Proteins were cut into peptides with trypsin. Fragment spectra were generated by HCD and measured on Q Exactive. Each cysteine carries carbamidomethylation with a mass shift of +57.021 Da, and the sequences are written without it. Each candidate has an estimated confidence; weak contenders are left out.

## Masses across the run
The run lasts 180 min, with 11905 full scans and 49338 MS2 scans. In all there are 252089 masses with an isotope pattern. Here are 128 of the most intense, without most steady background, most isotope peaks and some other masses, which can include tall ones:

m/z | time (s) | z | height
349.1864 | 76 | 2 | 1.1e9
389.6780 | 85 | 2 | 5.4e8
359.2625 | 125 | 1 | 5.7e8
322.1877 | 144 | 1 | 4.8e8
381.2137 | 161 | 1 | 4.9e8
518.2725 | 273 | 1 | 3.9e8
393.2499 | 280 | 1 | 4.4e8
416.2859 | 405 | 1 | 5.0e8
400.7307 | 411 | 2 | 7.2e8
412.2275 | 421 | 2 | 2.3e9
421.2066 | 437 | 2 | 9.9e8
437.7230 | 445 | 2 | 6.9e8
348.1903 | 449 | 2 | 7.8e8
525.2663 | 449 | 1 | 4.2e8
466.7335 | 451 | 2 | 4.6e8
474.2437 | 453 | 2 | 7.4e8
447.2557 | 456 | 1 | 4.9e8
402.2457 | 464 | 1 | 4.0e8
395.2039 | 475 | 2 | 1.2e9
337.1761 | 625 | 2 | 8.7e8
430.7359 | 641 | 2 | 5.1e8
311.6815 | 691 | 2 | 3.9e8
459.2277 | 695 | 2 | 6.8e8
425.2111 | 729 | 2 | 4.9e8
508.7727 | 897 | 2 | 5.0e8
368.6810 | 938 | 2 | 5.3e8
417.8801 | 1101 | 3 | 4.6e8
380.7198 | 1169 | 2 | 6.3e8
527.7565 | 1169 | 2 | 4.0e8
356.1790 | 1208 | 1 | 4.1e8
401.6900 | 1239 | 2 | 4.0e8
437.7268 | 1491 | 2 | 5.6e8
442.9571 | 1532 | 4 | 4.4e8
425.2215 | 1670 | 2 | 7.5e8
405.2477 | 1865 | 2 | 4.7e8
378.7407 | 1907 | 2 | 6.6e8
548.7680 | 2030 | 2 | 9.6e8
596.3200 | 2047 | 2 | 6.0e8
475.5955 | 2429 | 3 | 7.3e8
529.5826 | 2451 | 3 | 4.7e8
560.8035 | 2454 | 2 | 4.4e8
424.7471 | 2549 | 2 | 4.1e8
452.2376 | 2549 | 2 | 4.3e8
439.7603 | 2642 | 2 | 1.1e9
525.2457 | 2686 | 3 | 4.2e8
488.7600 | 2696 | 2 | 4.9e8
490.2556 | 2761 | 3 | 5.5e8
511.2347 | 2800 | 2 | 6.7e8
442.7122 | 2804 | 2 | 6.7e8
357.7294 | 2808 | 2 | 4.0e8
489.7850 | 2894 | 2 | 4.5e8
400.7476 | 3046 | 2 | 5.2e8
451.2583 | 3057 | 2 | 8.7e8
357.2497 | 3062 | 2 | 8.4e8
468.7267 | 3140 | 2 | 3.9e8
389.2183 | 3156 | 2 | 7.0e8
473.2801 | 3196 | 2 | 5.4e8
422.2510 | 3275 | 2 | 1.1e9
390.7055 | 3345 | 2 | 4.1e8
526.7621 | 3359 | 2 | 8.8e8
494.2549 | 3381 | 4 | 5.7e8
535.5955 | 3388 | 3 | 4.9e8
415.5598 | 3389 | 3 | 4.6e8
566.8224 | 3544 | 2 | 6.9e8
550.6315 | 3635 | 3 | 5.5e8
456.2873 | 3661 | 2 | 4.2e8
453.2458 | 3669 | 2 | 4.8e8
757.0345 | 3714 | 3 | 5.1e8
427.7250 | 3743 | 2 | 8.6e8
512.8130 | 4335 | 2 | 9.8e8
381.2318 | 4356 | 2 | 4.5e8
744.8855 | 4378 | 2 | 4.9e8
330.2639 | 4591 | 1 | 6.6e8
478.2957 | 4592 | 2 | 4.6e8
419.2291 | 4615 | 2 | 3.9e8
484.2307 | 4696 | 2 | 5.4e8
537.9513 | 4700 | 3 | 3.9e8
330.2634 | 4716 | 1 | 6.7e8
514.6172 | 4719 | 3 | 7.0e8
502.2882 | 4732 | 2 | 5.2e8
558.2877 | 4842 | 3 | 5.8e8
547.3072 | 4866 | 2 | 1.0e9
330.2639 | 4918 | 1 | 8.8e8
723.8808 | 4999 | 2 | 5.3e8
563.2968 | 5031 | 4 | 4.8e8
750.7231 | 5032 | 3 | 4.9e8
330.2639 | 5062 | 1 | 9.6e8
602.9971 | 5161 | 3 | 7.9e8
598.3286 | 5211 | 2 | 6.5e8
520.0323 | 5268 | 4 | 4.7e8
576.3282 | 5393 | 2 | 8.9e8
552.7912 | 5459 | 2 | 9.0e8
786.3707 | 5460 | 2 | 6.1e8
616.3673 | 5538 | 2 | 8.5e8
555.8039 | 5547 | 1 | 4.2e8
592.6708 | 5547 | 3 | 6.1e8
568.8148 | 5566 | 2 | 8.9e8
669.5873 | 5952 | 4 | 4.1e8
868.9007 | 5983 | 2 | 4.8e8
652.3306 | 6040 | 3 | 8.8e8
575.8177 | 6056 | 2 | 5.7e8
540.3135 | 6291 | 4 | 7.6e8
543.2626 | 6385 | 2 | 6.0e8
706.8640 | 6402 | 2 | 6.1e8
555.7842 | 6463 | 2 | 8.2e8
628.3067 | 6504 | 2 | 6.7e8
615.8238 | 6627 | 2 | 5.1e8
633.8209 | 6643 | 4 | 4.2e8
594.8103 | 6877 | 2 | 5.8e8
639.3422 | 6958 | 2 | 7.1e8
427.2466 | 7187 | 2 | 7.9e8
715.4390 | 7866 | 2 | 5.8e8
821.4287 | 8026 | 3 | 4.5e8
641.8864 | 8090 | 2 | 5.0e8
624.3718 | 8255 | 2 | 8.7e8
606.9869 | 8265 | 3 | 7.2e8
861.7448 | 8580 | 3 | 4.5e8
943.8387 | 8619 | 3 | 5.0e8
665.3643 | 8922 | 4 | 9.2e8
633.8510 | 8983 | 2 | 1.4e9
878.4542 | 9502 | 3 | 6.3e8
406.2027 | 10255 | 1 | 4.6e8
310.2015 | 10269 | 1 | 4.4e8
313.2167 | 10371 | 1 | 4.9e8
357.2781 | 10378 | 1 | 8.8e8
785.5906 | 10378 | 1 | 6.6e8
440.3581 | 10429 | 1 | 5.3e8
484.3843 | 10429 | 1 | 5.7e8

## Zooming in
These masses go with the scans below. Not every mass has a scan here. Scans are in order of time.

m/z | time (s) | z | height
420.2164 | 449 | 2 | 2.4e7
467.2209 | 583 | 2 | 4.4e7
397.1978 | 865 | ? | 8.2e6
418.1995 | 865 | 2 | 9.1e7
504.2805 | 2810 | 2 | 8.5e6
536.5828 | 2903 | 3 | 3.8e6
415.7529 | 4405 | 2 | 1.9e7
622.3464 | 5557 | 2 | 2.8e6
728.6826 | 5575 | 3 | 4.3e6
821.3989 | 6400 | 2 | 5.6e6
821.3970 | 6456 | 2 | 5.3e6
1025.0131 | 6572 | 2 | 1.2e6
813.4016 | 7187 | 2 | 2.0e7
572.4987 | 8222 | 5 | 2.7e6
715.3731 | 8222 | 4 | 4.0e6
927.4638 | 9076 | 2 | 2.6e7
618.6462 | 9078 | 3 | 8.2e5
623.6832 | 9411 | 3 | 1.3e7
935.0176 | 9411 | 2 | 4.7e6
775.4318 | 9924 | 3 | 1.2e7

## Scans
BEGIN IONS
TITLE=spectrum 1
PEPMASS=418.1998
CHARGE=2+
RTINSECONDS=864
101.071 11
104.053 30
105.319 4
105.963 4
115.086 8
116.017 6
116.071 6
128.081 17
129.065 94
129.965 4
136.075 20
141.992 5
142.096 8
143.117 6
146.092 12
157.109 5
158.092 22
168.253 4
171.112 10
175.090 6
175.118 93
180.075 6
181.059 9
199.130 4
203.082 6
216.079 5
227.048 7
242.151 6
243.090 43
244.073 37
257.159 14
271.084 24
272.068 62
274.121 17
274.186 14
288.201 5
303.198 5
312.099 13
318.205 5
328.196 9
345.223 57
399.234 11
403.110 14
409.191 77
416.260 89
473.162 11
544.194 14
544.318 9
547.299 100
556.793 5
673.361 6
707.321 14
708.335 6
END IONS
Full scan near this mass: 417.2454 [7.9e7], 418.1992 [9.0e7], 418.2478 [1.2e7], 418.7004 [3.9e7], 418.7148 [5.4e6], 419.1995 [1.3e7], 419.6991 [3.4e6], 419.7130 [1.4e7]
Fragment assignments:
m/z 175.118: y1 +R
m/z 274.186: y2 +V
m/z 345.223: y3 +A
m/z 416.260: y4 +A
m/z 547.299: y5 +M
m/z 157.109: y1-H2O
m/z 158.092: y1-NH3
m/z 257.159: y2-NH3
m/z 328.196: y3-NH3
m/z 399.234: y4-NH3
m/z 271.084: b2-H2O
m/z 272.068: b2-NH3
m/z 403.110: b3-NH3
m/z 473.162: b4-H2O
m/z 544.194: b5-H2O
m/z 101.071: a1
m/z 409.191: precursor-H2O 2+
m/z 143.117: internal AV-CO
m/z 171.112: internal AV
m/z 175.090: internal MA-CO
m/z 203.082: internal MA
m/z 242.151: internal AAV
m/z 274.121: internal MAA
m/z 104.053: immonium M
What it could be:
* QCMAAVR - 99%

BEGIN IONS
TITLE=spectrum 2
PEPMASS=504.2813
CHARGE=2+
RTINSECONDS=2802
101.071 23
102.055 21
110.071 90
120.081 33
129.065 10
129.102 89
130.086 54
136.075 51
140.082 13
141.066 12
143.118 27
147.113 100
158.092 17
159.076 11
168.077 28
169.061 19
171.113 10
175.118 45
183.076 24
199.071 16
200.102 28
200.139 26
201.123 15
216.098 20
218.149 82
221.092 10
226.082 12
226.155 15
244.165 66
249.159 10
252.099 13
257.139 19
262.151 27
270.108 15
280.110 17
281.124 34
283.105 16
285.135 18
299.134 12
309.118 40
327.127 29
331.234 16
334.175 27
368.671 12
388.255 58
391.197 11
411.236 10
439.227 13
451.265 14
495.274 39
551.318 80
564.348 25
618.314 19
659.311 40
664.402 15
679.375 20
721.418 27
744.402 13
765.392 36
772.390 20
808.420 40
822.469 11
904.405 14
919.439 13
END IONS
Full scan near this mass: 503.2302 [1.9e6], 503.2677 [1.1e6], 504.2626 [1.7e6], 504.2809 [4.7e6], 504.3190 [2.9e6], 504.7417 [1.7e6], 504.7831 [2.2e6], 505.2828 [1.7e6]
Fragment assignments:
m/z 147.113: y1 +K
m/z 218.149: y2 +A
m/z 331.234: y3 +I
m/z 388.255: y4 +G
m/z 551.318: y5 +Y
m/z 664.402: y6 +L
m/z 721.418: y7 +G
m/z 822.469: y8 +T
m/z 129.102: y1-H2O
m/z 130.086: y1-NH3
m/z 200.139: y2-H2O
m/z 201.123: y2-NH3
m/z 168.077: b2-H2O
m/z 169.061: b2-NH3
m/z 270.108: b3-NH3
m/z 327.127: b4-NH3
m/z 439.227: b5-H2O
m/z 659.311: b7-H2O
m/z 101.071: a1
m/z 158.092: a2
m/z 495.274: precursor-H2O 2+
m/z 141.066: internal GT-H2O
m/z 143.118: internal GL-CO
m/z 159.076: internal GT
m/z 171.113: internal GL
m/z 216.098: internal GTG
m/z 221.092: internal YG
m/z 334.175: internal GLY
m/z 391.197: internal GLYG
m/z 136.075: immonium Y
What it could be:
* QGTGLYGIAK - 99%

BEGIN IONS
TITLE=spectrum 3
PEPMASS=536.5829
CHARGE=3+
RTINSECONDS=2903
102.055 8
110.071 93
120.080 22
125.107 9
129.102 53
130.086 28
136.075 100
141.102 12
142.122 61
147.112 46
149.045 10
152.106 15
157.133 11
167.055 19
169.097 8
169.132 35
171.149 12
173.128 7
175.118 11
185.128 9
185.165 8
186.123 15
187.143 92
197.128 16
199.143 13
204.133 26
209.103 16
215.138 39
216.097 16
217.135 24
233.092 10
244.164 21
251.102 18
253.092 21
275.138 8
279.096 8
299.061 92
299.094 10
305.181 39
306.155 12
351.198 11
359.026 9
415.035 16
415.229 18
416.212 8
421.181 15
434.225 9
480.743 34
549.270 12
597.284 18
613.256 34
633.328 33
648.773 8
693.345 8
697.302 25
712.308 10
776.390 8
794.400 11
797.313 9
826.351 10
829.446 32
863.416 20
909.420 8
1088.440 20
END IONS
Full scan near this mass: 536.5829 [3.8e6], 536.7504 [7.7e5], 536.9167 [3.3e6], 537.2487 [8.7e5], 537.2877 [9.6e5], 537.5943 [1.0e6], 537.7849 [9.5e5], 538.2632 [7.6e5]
Fragment assignments:
m/z 147.112: y1 +K
m/z 204.133: y2 +G
m/z 305.181: y3 +T
m/z 434.225: y4 +E
m/z 597.284: y5 +Y
m/z 712.308: y6 +D
m/z 826.351: y7 +N
m/z 1088.440: y9 +DF
m/z 613.256: y10 2+ +H
m/z 648.773: y11 2+ +A
m/z 697.302: y12 2+ +P
m/z 215.138: b2 +IT
m/z 129.102: y1-H2O
m/z 130.086: y1-NH3
m/z 186.123: y2-H2O
m/z 416.212: y4-H2O
m/z 209.103: y4-NH3 2+
m/z 197.128: b2-H2O
m/z 187.143: a2
m/z 141.102: internal PA-CO
m/z 169.097: internal PA
m/z 251.102: internal DY-CO
m/z 253.092: internal HD
m/z 279.096: internal DY
m/z 306.155: internal PAH
m/z 421.181: internal PAHD
m/z 102.055: immonium E
m/z 110.071: immonium H
m/z 120.080: immonium F
m/z 136.075: immonium Y
What it could be:
* ITPAHDFNDYETGK - 99%

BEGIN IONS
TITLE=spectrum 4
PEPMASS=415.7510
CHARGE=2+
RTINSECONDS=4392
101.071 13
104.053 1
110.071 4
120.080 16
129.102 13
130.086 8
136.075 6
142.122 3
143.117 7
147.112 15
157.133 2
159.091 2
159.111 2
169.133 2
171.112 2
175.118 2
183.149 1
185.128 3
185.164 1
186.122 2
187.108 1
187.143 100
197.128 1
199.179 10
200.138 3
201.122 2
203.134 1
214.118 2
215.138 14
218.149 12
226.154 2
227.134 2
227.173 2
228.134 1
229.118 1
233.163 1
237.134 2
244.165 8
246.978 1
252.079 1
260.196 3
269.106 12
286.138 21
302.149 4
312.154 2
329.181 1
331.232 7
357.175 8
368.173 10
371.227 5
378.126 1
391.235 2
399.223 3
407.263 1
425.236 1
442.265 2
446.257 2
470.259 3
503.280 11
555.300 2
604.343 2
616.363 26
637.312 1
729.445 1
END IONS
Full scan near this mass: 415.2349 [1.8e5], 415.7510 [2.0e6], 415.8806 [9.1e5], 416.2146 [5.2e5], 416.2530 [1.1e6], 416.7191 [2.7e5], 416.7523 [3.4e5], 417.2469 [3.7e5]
Fragment assignments:
m/z 147.112: y1 +K
m/z 218.149: y2 +A
m/z 331.232: y3 +L
m/z 446.257: y4 +D
m/z 503.280: y5 +G
m/z 616.363: y6 +L
m/z 729.445: y7 +L
m/z 215.138: b2 +TL
m/z 129.102: y1-H2O
m/z 130.086: y1-NH3
m/z 200.138: y2-H2O
m/z 201.122: y2-NH3
m/z 197.128: b2-H2O
m/z 187.143: a2
m/z 143.117: internal LG-CO
m/z 157.133: internal LA-CO
m/z 171.112: internal LG
m/z 185.128: internal LA
m/z 199.179: internal LL-CO
m/z 227.173: internal LL
m/z 229.118: internal DL
m/z 286.138: internal LGD
m/z 357.175: internal GDLA
m/z 399.223: internal LLGD
What it could be:
* TLLGDLAK - 99%

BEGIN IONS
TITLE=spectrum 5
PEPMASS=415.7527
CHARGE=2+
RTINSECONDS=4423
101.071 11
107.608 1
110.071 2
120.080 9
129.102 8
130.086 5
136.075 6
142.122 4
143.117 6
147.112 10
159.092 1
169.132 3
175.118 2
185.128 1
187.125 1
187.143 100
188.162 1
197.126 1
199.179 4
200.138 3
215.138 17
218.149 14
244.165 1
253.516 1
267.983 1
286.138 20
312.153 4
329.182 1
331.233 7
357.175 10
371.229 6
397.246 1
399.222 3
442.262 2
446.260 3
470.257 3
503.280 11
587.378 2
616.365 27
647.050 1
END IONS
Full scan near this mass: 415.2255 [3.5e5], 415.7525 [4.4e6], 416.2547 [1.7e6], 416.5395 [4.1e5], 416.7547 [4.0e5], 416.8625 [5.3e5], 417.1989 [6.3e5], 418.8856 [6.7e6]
The same precursor as scan 4. Shared peaks include scan 4's b2, y1, y2, y3, y4, y5 and y6.
Fragment assignments:
m/z 147.112: y1 +K
m/z 218.149: y2 +A
m/z 331.233: y3 +L
m/z 446.260: y4 +D
m/z 503.280: y5 +G
m/z 616.365: y6 +L
m/z 215.138: b2 +TL
m/z 129.102: y1-H2O
m/z 130.086: y1-NH3
m/z 200.138: y2-H2O
m/z 197.126: b2-H2O
m/z 187.143: a2
m/z 185.128: internal LA
m/z 286.138: internal LGD
m/z 357.175: internal GDLA
m/z 399.222: internal LLGD
What it could be:
* TLLGDLAK - 99%

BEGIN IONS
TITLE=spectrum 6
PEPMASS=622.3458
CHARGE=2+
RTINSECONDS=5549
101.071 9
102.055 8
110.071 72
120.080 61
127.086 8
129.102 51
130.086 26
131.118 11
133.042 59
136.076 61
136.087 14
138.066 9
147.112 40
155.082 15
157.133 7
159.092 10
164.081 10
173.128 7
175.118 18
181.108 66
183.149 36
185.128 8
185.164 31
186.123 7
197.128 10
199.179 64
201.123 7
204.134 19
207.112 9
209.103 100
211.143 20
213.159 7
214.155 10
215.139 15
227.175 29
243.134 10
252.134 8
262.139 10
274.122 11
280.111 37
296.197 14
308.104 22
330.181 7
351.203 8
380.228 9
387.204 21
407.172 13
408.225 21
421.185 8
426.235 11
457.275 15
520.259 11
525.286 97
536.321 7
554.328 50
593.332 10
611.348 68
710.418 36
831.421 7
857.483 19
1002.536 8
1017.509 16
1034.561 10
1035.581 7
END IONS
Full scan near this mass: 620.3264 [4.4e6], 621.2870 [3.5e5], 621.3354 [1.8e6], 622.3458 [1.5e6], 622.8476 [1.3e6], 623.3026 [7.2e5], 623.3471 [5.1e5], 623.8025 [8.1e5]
Fragment assignments:
m/z 147.112: y1 +K
m/z 204.134: y2 +G
m/z 457.275: y5 +PGV
m/z 554.328: y6 +P
m/z 611.348: y7 +G
m/z 710.418: y8 +V
m/z 857.483: y9 +F
m/z 1017.509: y10 +C
m/z 227.175: b2 +IL
m/z 387.204: b3 +C
m/z 129.102: y1-H2O
m/z 130.086: y1-NH3
m/z 186.123: y2-H2O
m/z 199.179: a2
m/z 252.134: internal GPP
m/z 351.203: internal VGPP
m/z 407.172: internal CFV
m/z 408.225: internal PPGVG
m/z 520.259: internal LCFV
m/z 120.080: immonium F
m/z 133.042: immonium C(cam)
What it could be:
* ILCFVGPPGVGK - 99%

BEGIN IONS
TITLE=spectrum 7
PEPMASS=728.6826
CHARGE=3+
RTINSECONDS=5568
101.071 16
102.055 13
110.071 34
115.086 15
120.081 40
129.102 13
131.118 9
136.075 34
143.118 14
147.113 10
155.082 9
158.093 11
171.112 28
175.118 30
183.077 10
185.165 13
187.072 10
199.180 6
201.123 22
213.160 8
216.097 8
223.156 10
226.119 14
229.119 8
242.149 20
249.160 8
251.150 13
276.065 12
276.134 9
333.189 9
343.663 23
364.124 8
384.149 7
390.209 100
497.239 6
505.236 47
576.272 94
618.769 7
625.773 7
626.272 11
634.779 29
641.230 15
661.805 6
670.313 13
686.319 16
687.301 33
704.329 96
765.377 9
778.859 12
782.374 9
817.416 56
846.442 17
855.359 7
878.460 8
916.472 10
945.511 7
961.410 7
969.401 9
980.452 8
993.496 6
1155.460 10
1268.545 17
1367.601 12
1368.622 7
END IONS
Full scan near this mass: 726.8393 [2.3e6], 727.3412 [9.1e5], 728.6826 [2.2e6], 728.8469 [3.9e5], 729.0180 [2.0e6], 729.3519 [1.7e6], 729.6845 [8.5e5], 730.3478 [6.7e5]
Fragment assignments:
m/z 175.118: y1 +R
m/z 333.189: y3 +GT
m/z 390.209: y4 +G
m/z 505.236: y5 +D
m/z 576.272: y6 +A
m/z 704.329: y7 +Q
m/z 817.416: y8 +L
m/z 916.472: y9 +V
m/z 778.859: y14 2+
m/z 171.112: b2 +LG
m/z 765.377: b7
m/z 878.460: b8 +I
m/z 993.496: b9 +D
m/z 1268.545: b11 +CD
m/z 634.779: b11 2+
m/z 1367.601: b12 +V
m/z 158.093: y1-NH3
m/z 686.319: y7-H2O
m/z 687.301: y7-NH3
m/z 343.663: y7-H2O 2+
m/z 497.239: b5-H2O
m/z 625.773: b11-H2O 2+
m/z 626.272: b11-NH3 2+
m/z 143.118: a2
m/z 185.165: internal VL-CO
m/z 187.072: internal GE
m/z 201.123: internal ID-CO
m/z 213.160: internal VL
m/z 216.097: internal NT
m/z 223.156: internal IH-CO
m/z 229.119: internal ID
m/z 242.149: internal LQ
m/z 251.150: internal IH
m/z 276.065: internal DC
m/z 101.071: immonium Q
m/z 102.055: immonium E
m/z 110.071: immonium H
What it could be:
* LGENTIHIDCDVLQADGGTR - 99%

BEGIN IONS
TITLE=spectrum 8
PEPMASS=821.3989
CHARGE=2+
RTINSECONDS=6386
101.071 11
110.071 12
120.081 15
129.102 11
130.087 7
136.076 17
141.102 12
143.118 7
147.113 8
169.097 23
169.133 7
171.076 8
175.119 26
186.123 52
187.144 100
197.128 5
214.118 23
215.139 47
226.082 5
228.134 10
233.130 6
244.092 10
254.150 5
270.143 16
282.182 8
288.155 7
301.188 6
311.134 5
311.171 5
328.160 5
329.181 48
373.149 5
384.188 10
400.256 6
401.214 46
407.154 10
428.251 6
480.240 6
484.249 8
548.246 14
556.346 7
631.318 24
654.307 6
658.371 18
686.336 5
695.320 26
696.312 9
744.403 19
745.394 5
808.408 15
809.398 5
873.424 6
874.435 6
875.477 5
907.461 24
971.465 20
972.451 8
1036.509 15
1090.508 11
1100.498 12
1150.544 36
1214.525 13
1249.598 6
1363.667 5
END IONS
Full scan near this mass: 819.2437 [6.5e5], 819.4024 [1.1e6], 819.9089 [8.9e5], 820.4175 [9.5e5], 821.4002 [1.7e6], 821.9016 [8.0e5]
Fragment assignments:
m/z 175.119: y1 +R
m/z 401.214: y3 +PE
m/z 548.246: y4 +M[+15.9949]
m/z 695.320: y5 +F
m/z 808.408: y6 +I
m/z 971.465: y7 +Y
m/z 1100.498: y8 +E
m/z 215.139: b2 +TL
m/z 329.181: b3 +N
m/z 428.251: b4 +V
m/z 384.188: y3-NH3
m/z 484.249: y4-CH4SO
m/z 631.318: y5-CH4SO
m/z 744.403: y6-CH4SO
m/z 907.461: y7-CH4SO
m/z 1036.509: y8-CH4SO
m/z 1363.667: y11-CH4SO
m/z 197.128: b2-H2O
m/z 311.171: b3-H2O
m/z 654.307: b6-NH3
m/z 187.144: a2
m/z 301.188: a3
m/z 400.256: a4
m/z 186.123: internal NV-CO
m/z 214.118: internal NV
m/z 226.082: internal NE-H2O
m/z 228.134: internal LN
m/z 244.092: internal NE
m/z 328.160: internal NVN
m/z 407.154: internal NEY
m/z 120.081: immonium F
m/z 136.076: immonium Y
What it could be:
* TLNVNEYIFM[+15.9949]PER - 99%

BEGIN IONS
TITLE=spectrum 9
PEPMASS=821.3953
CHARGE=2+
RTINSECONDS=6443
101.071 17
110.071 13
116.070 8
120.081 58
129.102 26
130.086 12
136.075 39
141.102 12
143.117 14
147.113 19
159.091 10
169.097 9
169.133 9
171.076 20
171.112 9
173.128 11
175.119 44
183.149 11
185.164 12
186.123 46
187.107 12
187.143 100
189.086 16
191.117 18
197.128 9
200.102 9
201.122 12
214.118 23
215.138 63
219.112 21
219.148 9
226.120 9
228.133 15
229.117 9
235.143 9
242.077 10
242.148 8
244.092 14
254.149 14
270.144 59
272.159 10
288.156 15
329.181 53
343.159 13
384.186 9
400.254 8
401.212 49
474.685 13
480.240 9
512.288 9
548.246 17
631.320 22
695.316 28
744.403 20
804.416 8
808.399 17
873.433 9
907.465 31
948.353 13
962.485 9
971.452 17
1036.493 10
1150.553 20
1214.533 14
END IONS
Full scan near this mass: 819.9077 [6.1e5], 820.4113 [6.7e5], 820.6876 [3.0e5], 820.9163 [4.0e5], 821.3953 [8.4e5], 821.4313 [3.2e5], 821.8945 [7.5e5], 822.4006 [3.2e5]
Same precursor as scan 8. Shared peaks include scan 8's b2, b3, y1, y3, y4, y5, y6 and y7.
Fragment assignments:
m/z 175.119: y1 +R
m/z 401.212: y3 +PE
m/z 548.246: y4 +M[+15.9949]
m/z 695.316: y5 +F
m/z 808.399: y6 +I
m/z 971.452: y7 +Y
m/z 1214.533: y9 +NE
m/z 215.138: b2 +TL
m/z 329.181: b3 +N
m/z 384.186: y3-NH3
m/z 631.320: y5-CH4SO
m/z 744.403: y6-CH4SO
m/z 907.465: y7-CH4SO
m/z 1150.553: y9-CH4SO
m/z 197.128: b2-H2O
m/z 187.143: a2
m/z 186.123: internal NV-CO
m/z 214.118: internal NV
m/z 228.133: internal LN
m/z 244.092: internal NE
m/z 343.159: internal VNE
m/z 120.081: immonium F
m/z 136.075: immonium Y
What it could be:
* TLNVNEYIFM[+15.9949]PER - 99%

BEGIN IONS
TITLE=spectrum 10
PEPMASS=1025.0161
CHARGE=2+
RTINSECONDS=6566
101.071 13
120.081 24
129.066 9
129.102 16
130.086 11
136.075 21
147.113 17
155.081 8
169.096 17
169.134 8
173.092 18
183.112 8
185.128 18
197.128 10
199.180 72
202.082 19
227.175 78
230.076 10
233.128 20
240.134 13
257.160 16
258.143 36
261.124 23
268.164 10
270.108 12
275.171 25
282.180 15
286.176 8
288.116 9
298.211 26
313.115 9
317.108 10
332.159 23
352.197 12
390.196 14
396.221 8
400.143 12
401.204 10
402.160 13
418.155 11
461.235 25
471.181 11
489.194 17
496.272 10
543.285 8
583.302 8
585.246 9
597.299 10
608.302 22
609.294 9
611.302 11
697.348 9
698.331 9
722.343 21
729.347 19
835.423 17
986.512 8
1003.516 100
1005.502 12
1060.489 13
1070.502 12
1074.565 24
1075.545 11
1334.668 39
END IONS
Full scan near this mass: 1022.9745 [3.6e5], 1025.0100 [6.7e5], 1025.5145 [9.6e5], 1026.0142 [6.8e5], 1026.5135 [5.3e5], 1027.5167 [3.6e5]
Fragment assignments: none
What it could be: no peptide assigned

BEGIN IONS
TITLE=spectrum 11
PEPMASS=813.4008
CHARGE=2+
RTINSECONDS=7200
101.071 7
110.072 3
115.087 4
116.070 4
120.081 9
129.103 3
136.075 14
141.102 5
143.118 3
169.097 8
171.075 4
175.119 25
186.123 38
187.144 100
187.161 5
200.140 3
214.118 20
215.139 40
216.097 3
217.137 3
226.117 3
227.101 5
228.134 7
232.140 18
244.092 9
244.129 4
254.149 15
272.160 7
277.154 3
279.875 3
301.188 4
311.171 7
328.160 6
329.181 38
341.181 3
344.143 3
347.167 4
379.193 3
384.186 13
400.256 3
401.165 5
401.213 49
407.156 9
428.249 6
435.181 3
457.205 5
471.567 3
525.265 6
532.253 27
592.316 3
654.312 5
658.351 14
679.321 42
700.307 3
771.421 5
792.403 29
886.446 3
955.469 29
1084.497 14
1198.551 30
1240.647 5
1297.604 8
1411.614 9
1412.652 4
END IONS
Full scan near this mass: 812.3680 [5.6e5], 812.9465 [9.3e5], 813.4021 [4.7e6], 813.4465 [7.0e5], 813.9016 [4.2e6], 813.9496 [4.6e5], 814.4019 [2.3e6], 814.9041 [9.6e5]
Against scan 9, the neutral mass is about 15.99 Da lighter. Recurring here: that scan's b2, b3, y1 and y3. Shifted by that mass: scan 9's y4 to 532.253, y5 to 679.321, y6 to 792.403, y7 to 955.469, y9 to 1198.551.
Fragment assignments:
m/z 175.119: y1 +R
m/z 401.213: y3 +PE
m/z 532.253: y4 +M
m/z 679.321: y5 +F
m/z 792.403: y6 +I
m/z 955.469: y7 +Y
m/z 1198.551: y9 +NE
m/z 215.139: b2 +TL
m/z 329.181: b3 +N
m/z 428.249: b4 +V
m/z 384.186: y3-NH3
m/z 311.171: b3-H2O
m/z 525.265: b5-NH3
m/z 654.312: b6-NH3
m/z 187.144: a2
m/z 301.188: a3
m/z 400.256: a4
m/z 186.123: internal NV-CO
m/z 200.140: internal LN-CO
m/z 214.118: internal NV
m/z 216.097: internal NE-CO
m/z 227.101: internal PE
m/z 228.134: internal LN
m/z 244.092: internal NE
m/z 277.154: internal YI
m/z 328.160: internal NVN
m/z 407.156: internal NEY
m/z 457.205: internal NVNE
m/z 120.081: immonium F
m/z 136.075: immonium Y
What it could be:
* TLNVNEYIFMPER - 99%

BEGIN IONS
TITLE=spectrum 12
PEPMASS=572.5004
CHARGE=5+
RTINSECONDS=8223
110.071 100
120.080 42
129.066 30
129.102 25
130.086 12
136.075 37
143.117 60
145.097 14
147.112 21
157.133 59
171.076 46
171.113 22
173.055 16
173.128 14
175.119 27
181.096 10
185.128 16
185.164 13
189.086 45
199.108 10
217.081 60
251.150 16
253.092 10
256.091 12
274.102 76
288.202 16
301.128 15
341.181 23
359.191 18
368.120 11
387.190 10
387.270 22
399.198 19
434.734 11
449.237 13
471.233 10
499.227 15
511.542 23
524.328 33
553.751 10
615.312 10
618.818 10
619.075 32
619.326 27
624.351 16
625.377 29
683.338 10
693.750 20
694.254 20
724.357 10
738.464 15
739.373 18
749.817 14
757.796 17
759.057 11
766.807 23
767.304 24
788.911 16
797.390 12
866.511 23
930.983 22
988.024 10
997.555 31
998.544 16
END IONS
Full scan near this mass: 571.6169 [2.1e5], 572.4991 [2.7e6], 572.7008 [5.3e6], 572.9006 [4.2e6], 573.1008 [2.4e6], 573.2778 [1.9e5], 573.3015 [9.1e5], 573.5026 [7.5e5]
Fragment assignments:
m/z 175.119: y1 +R
m/z 288.202: y2 +I
m/z 387.270: y3 +V
m/z 524.328: y4 +H
m/z 625.377: y5 +T
m/z 738.464: y6 +I
m/z 866.511: y7 +Q
m/z 997.555: y8 +M
m/z 624.351: y10 2+ +HL
m/z 739.373: y12 2+ +DD
m/z 788.911: y13 2+ +V
m/z 930.983: y16 2+ +ANV
m/z 217.081: b2 +TD
m/z 274.102: b3 +G
m/z 387.190: b4 +L
m/z 256.091: b3-H2O
m/z 797.390: b15-H2O 2+
m/z 189.086: a2
m/z 359.191: a4
m/z 143.117: internal GL-CO
m/z 157.133: internal LA-CO
m/z 171.113: internal GL
m/z 173.055: internal DG
m/z 181.096: internal PT-H2O
m/z 185.128: internal LA
m/z 199.108: internal PT
m/z 251.150: internal HL
m/z 253.092: internal DH
m/z 301.128: internal YH
m/z 368.120: internal DDH
m/z 499.227: internal PTYH
m/z 110.071: immonium H
m/z 136.075: immonium Y
What it could be:
* TDGLPTYHLANVVDDHLMQITHVIR - 99%

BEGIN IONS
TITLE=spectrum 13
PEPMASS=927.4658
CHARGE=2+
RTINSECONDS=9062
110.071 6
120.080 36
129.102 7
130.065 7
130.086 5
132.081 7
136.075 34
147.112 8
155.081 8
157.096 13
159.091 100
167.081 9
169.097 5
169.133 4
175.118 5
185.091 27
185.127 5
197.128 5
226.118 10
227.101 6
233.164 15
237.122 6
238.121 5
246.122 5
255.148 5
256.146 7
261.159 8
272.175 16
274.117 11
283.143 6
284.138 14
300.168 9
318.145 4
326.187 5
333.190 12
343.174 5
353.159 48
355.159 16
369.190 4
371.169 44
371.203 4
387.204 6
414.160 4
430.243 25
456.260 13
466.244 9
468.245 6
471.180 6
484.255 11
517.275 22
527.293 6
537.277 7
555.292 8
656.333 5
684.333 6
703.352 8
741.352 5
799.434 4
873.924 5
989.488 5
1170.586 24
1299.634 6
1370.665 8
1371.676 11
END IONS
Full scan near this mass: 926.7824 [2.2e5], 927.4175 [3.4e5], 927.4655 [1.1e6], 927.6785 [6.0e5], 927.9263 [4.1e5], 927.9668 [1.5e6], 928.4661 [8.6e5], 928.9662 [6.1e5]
Fragment assignments:
m/z 147.112: y1 +K
m/z 333.190: y2 +W
m/z 430.243: y3 +P
m/z 517.275: y4 +S
m/z 703.352: y5 +W
m/z 537.277: y8 2+ +EQL
m/z 1170.586: y9 +P
m/z 1299.634: y10 +E
m/z 1370.665: y11 +A
m/z 185.091: b2 +PS
m/z 371.169: b3 +W
m/z 484.255: b4 +L
m/z 555.292: b5 +A
m/z 684.333: b6 +E
m/z 129.102: y1-H2O
m/z 130.086: y1-NH3
m/z 167.081: b2-H2O
m/z 353.159: b3-H2O
m/z 466.244: b4-H2O
m/z 157.096: a2
m/z 343.174: a3
m/z 456.260: a4
m/z 527.293: a5
m/z 185.127: internal LA
m/z 227.101: internal EP
m/z 246.122: internal SW-CO
m/z 256.146: internal PW-CO
m/z 272.175: internal WL-CO
m/z 274.117: internal SW
m/z 284.138: internal PW
m/z 300.168: internal WL
m/z 355.159: internal PEQ
m/z 369.190: internal SWL-H2O
m/z 387.204: internal SWL
m/z 468.245: internal PEQL
m/z 741.352: internal PEQLWS
m/z 159.091: immonium W
m/z 1371.676: y11 isotope
What it could be:
* PSWLAEPEQLWSPWK - 99%

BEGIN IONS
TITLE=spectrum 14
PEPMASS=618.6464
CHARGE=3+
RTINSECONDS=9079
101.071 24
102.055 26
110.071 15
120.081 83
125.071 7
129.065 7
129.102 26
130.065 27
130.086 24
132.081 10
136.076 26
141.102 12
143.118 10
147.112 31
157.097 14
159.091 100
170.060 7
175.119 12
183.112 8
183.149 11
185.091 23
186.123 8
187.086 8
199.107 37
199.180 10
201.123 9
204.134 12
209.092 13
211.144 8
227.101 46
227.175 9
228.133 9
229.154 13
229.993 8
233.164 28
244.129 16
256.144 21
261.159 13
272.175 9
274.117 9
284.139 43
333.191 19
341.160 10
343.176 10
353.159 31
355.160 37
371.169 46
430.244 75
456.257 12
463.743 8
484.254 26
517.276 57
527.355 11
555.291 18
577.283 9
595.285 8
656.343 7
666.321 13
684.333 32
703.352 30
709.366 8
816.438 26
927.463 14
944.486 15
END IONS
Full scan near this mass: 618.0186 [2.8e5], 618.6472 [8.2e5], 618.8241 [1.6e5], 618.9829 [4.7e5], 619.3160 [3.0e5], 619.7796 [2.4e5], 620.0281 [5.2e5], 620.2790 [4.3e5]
The same neutral mass as scan 13, at another charge and at about the same time. The peaks in common include that scan's b4, b5, b6, y1, y2, y3, y4 and y5.
Fragment assignments:
m/z 147.112: y1 +K
m/z 333.191: y2 +W
m/z 430.244: y3 +P
m/z 517.276: y4 +S
m/z 703.352: y5 +W
m/z 816.438: y6 +L
m/z 185.091: b2 +PS
m/z 371.169: b3 +W
m/z 484.254: b4 +L
m/z 555.291: b5 +A
m/z 684.333: b6 +E
m/z 129.102: y1-H2O
m/z 130.086: y1-NH3
m/z 927.463: y7-NH3
m/z 463.743: y7-H2O 2+
m/z 577.283: y9-NH3 2+
m/z 353.159: b3-H2O
m/z 666.321: b6-H2O
m/z 157.097: a2
m/z 343.176: a3
m/z 456.257: a4
m/z 656.343: a6
m/z 199.107: internal EP-CO
m/z 209.092: internal EP-H2O
m/z 227.101: internal EP
m/z 256.144: internal PW-CO
m/z 274.117: internal SW
m/z 284.139: internal PW
m/z 355.160: internal PEQ
m/z 101.071: immonium Q
m/z 102.055: immonium E
m/z 159.091: immonium W
What it could be:
* PSWLAEPEQLWSPWK - 99%

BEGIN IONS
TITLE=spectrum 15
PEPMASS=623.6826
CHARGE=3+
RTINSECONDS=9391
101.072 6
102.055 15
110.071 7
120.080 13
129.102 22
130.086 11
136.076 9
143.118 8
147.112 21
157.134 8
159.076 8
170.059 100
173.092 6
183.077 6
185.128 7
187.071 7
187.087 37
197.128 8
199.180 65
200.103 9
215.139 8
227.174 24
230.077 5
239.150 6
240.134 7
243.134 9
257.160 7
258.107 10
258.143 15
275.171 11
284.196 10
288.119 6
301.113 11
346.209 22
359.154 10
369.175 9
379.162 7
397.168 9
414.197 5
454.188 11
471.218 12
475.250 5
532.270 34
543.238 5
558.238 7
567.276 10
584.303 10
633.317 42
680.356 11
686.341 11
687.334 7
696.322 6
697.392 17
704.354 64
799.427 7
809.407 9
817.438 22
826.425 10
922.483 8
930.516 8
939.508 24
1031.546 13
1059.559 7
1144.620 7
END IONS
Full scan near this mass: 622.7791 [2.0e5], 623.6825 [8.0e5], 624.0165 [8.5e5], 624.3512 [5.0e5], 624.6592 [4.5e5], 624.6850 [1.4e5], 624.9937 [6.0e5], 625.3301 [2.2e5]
Fragment assignments:
m/z 147.112: y1 +K
m/z 275.171: y2 +Q
m/z 346.209: y3 +A
m/z 475.250: y4 +E
m/z 532.270: y5 +G
m/z 633.317: y6 +T
m/z 704.354: y7 +A
m/z 817.438: y8 +I
m/z 930.516: y9 +I
m/z 1059.559: y10 +E
m/z 227.174: b2 +II
m/z 284.196: b3 +G
m/z 697.392: b7
m/z 939.508: b9 +LE
m/z 129.102: y1-H2O
m/z 130.086: y1-NH3
m/z 257.160: y2-H2O
m/z 258.143: y2-NH3
m/z 686.341: y7-H2O
m/z 687.334: y7-NH3
m/z 799.427: y8-H2O
m/z 680.356: b7-NH3
m/z 922.483: b9-NH3
m/z 199.180: a2
m/z 157.134: internal AL-CO
m/z 159.076: internal TG
m/z 173.092: internal AT
m/z 185.128: internal AL
m/z 187.071: internal GE
m/z 200.103: internal AQ
m/z 215.139: internal LE-CO
m/z 230.077: internal DN
m/z 243.134: internal LE
m/z 258.107: internal GEA
m/z 288.119: internal TGE
m/z 301.113: internal DNA
m/z 359.154: internal ATGE
m/z 414.197: internal IDNA
m/z 101.072: immonium Q
m/z 102.055: immonium E
What it could be:
* IIGIDNALEIIATGEAQK - 99%

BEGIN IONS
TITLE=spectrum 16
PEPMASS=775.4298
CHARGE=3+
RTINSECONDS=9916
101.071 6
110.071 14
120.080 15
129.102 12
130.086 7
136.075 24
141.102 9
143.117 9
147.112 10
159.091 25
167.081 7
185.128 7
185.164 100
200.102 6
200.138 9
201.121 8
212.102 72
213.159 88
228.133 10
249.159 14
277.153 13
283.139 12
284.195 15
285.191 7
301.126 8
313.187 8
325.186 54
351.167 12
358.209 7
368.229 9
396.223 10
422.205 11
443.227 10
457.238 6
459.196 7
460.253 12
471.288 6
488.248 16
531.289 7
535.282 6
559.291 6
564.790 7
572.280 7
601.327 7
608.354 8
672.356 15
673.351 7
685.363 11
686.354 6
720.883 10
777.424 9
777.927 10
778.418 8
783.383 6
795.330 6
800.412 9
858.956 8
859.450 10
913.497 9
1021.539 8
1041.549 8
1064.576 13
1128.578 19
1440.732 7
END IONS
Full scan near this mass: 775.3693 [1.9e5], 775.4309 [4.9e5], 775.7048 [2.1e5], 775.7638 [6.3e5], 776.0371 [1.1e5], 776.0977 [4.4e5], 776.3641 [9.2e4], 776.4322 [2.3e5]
Fragment assignments:
m/z 147.112: y1 +K
m/z 351.167: y3 +GM[+15.9949]
m/z 422.205: y4 +A
m/z 535.282: y5 +L
m/z 800.412: y7 +QH
m/z 913.497: y8 +I
m/z 1041.549: y10 +GA
m/z 1128.578: y11 +S
m/z 564.790: y11 2+
m/z 685.363: y14 2+ +AGI
m/z 720.883: y15 2+ +A
m/z 777.424: y16 2+ +I
m/z 858.956: y17 2+ +Y
m/z 213.159: b2 +IV
m/z 284.195: b3 +A
m/z 129.102: y1-H2O
m/z 130.086: y1-NH3
m/z 358.209: y4-CH4SO
m/z 471.288: y5-CH4SO
m/z 608.354: y6-CH4SO
m/z 783.383: y7-NH3
m/z 1064.576: y11-CH4SO
m/z 185.164: a2
m/z 185.128: internal IA
m/z 200.102: internal AAG
m/z 200.138: internal NL-CO
m/z 201.121: internal IS
m/z 212.102: internal PN
m/z 228.133: internal NL
m/z 249.159: internal LY-CO
m/z 277.153: internal LY
m/z 283.139: internal APN
m/z 313.187: internal AIQ
m/z 325.186: internal PNL
m/z 396.223: internal APNL
m/z 488.248: internal PNLY
m/z 101.071: immonium Q
m/z 110.071: immonium H
m/z 136.075: immonium Y
m/z 777.927: y16 2+ isotope
What it could be:
* IVAPNLYIAAGISGAIQHLAGM[+15.9949]K - 99%

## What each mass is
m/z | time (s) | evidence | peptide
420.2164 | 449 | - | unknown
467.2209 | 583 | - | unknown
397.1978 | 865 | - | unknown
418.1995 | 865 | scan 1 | QCMAAVR
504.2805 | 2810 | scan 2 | QGTGLYGIAK
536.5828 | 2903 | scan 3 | ITPAHDFNDYETGK
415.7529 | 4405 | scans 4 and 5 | TLLGDLAK
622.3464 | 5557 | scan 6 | ILCFVGPPGVGK
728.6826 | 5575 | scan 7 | LGENTIHIDCDVLQADGGTR
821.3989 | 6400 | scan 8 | TLNVNEYIFM[+15.9949]PER
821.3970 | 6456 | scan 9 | TLNVNEYIFM[+15.9949]PER
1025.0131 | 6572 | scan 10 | unknown
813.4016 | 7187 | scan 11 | TLNVNEYIFMPER
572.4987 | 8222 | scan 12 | TDGLPTYHLANVVDDHLMQITHVIR
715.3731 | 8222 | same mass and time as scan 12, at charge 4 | TDGLPTYHLANVVDDHLMQITHVIR
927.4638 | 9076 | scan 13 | PSWLAEPEQLWSPWK
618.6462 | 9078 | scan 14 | PSWLAEPEQLWSPWK
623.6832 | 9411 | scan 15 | IIGIDNALEIIATGEAQK
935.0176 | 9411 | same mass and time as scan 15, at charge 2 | IIGIDNALEIIATGEAQK
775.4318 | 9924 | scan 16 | IVAPNLYIAAGISGAIQHLAGM[+15.9949]K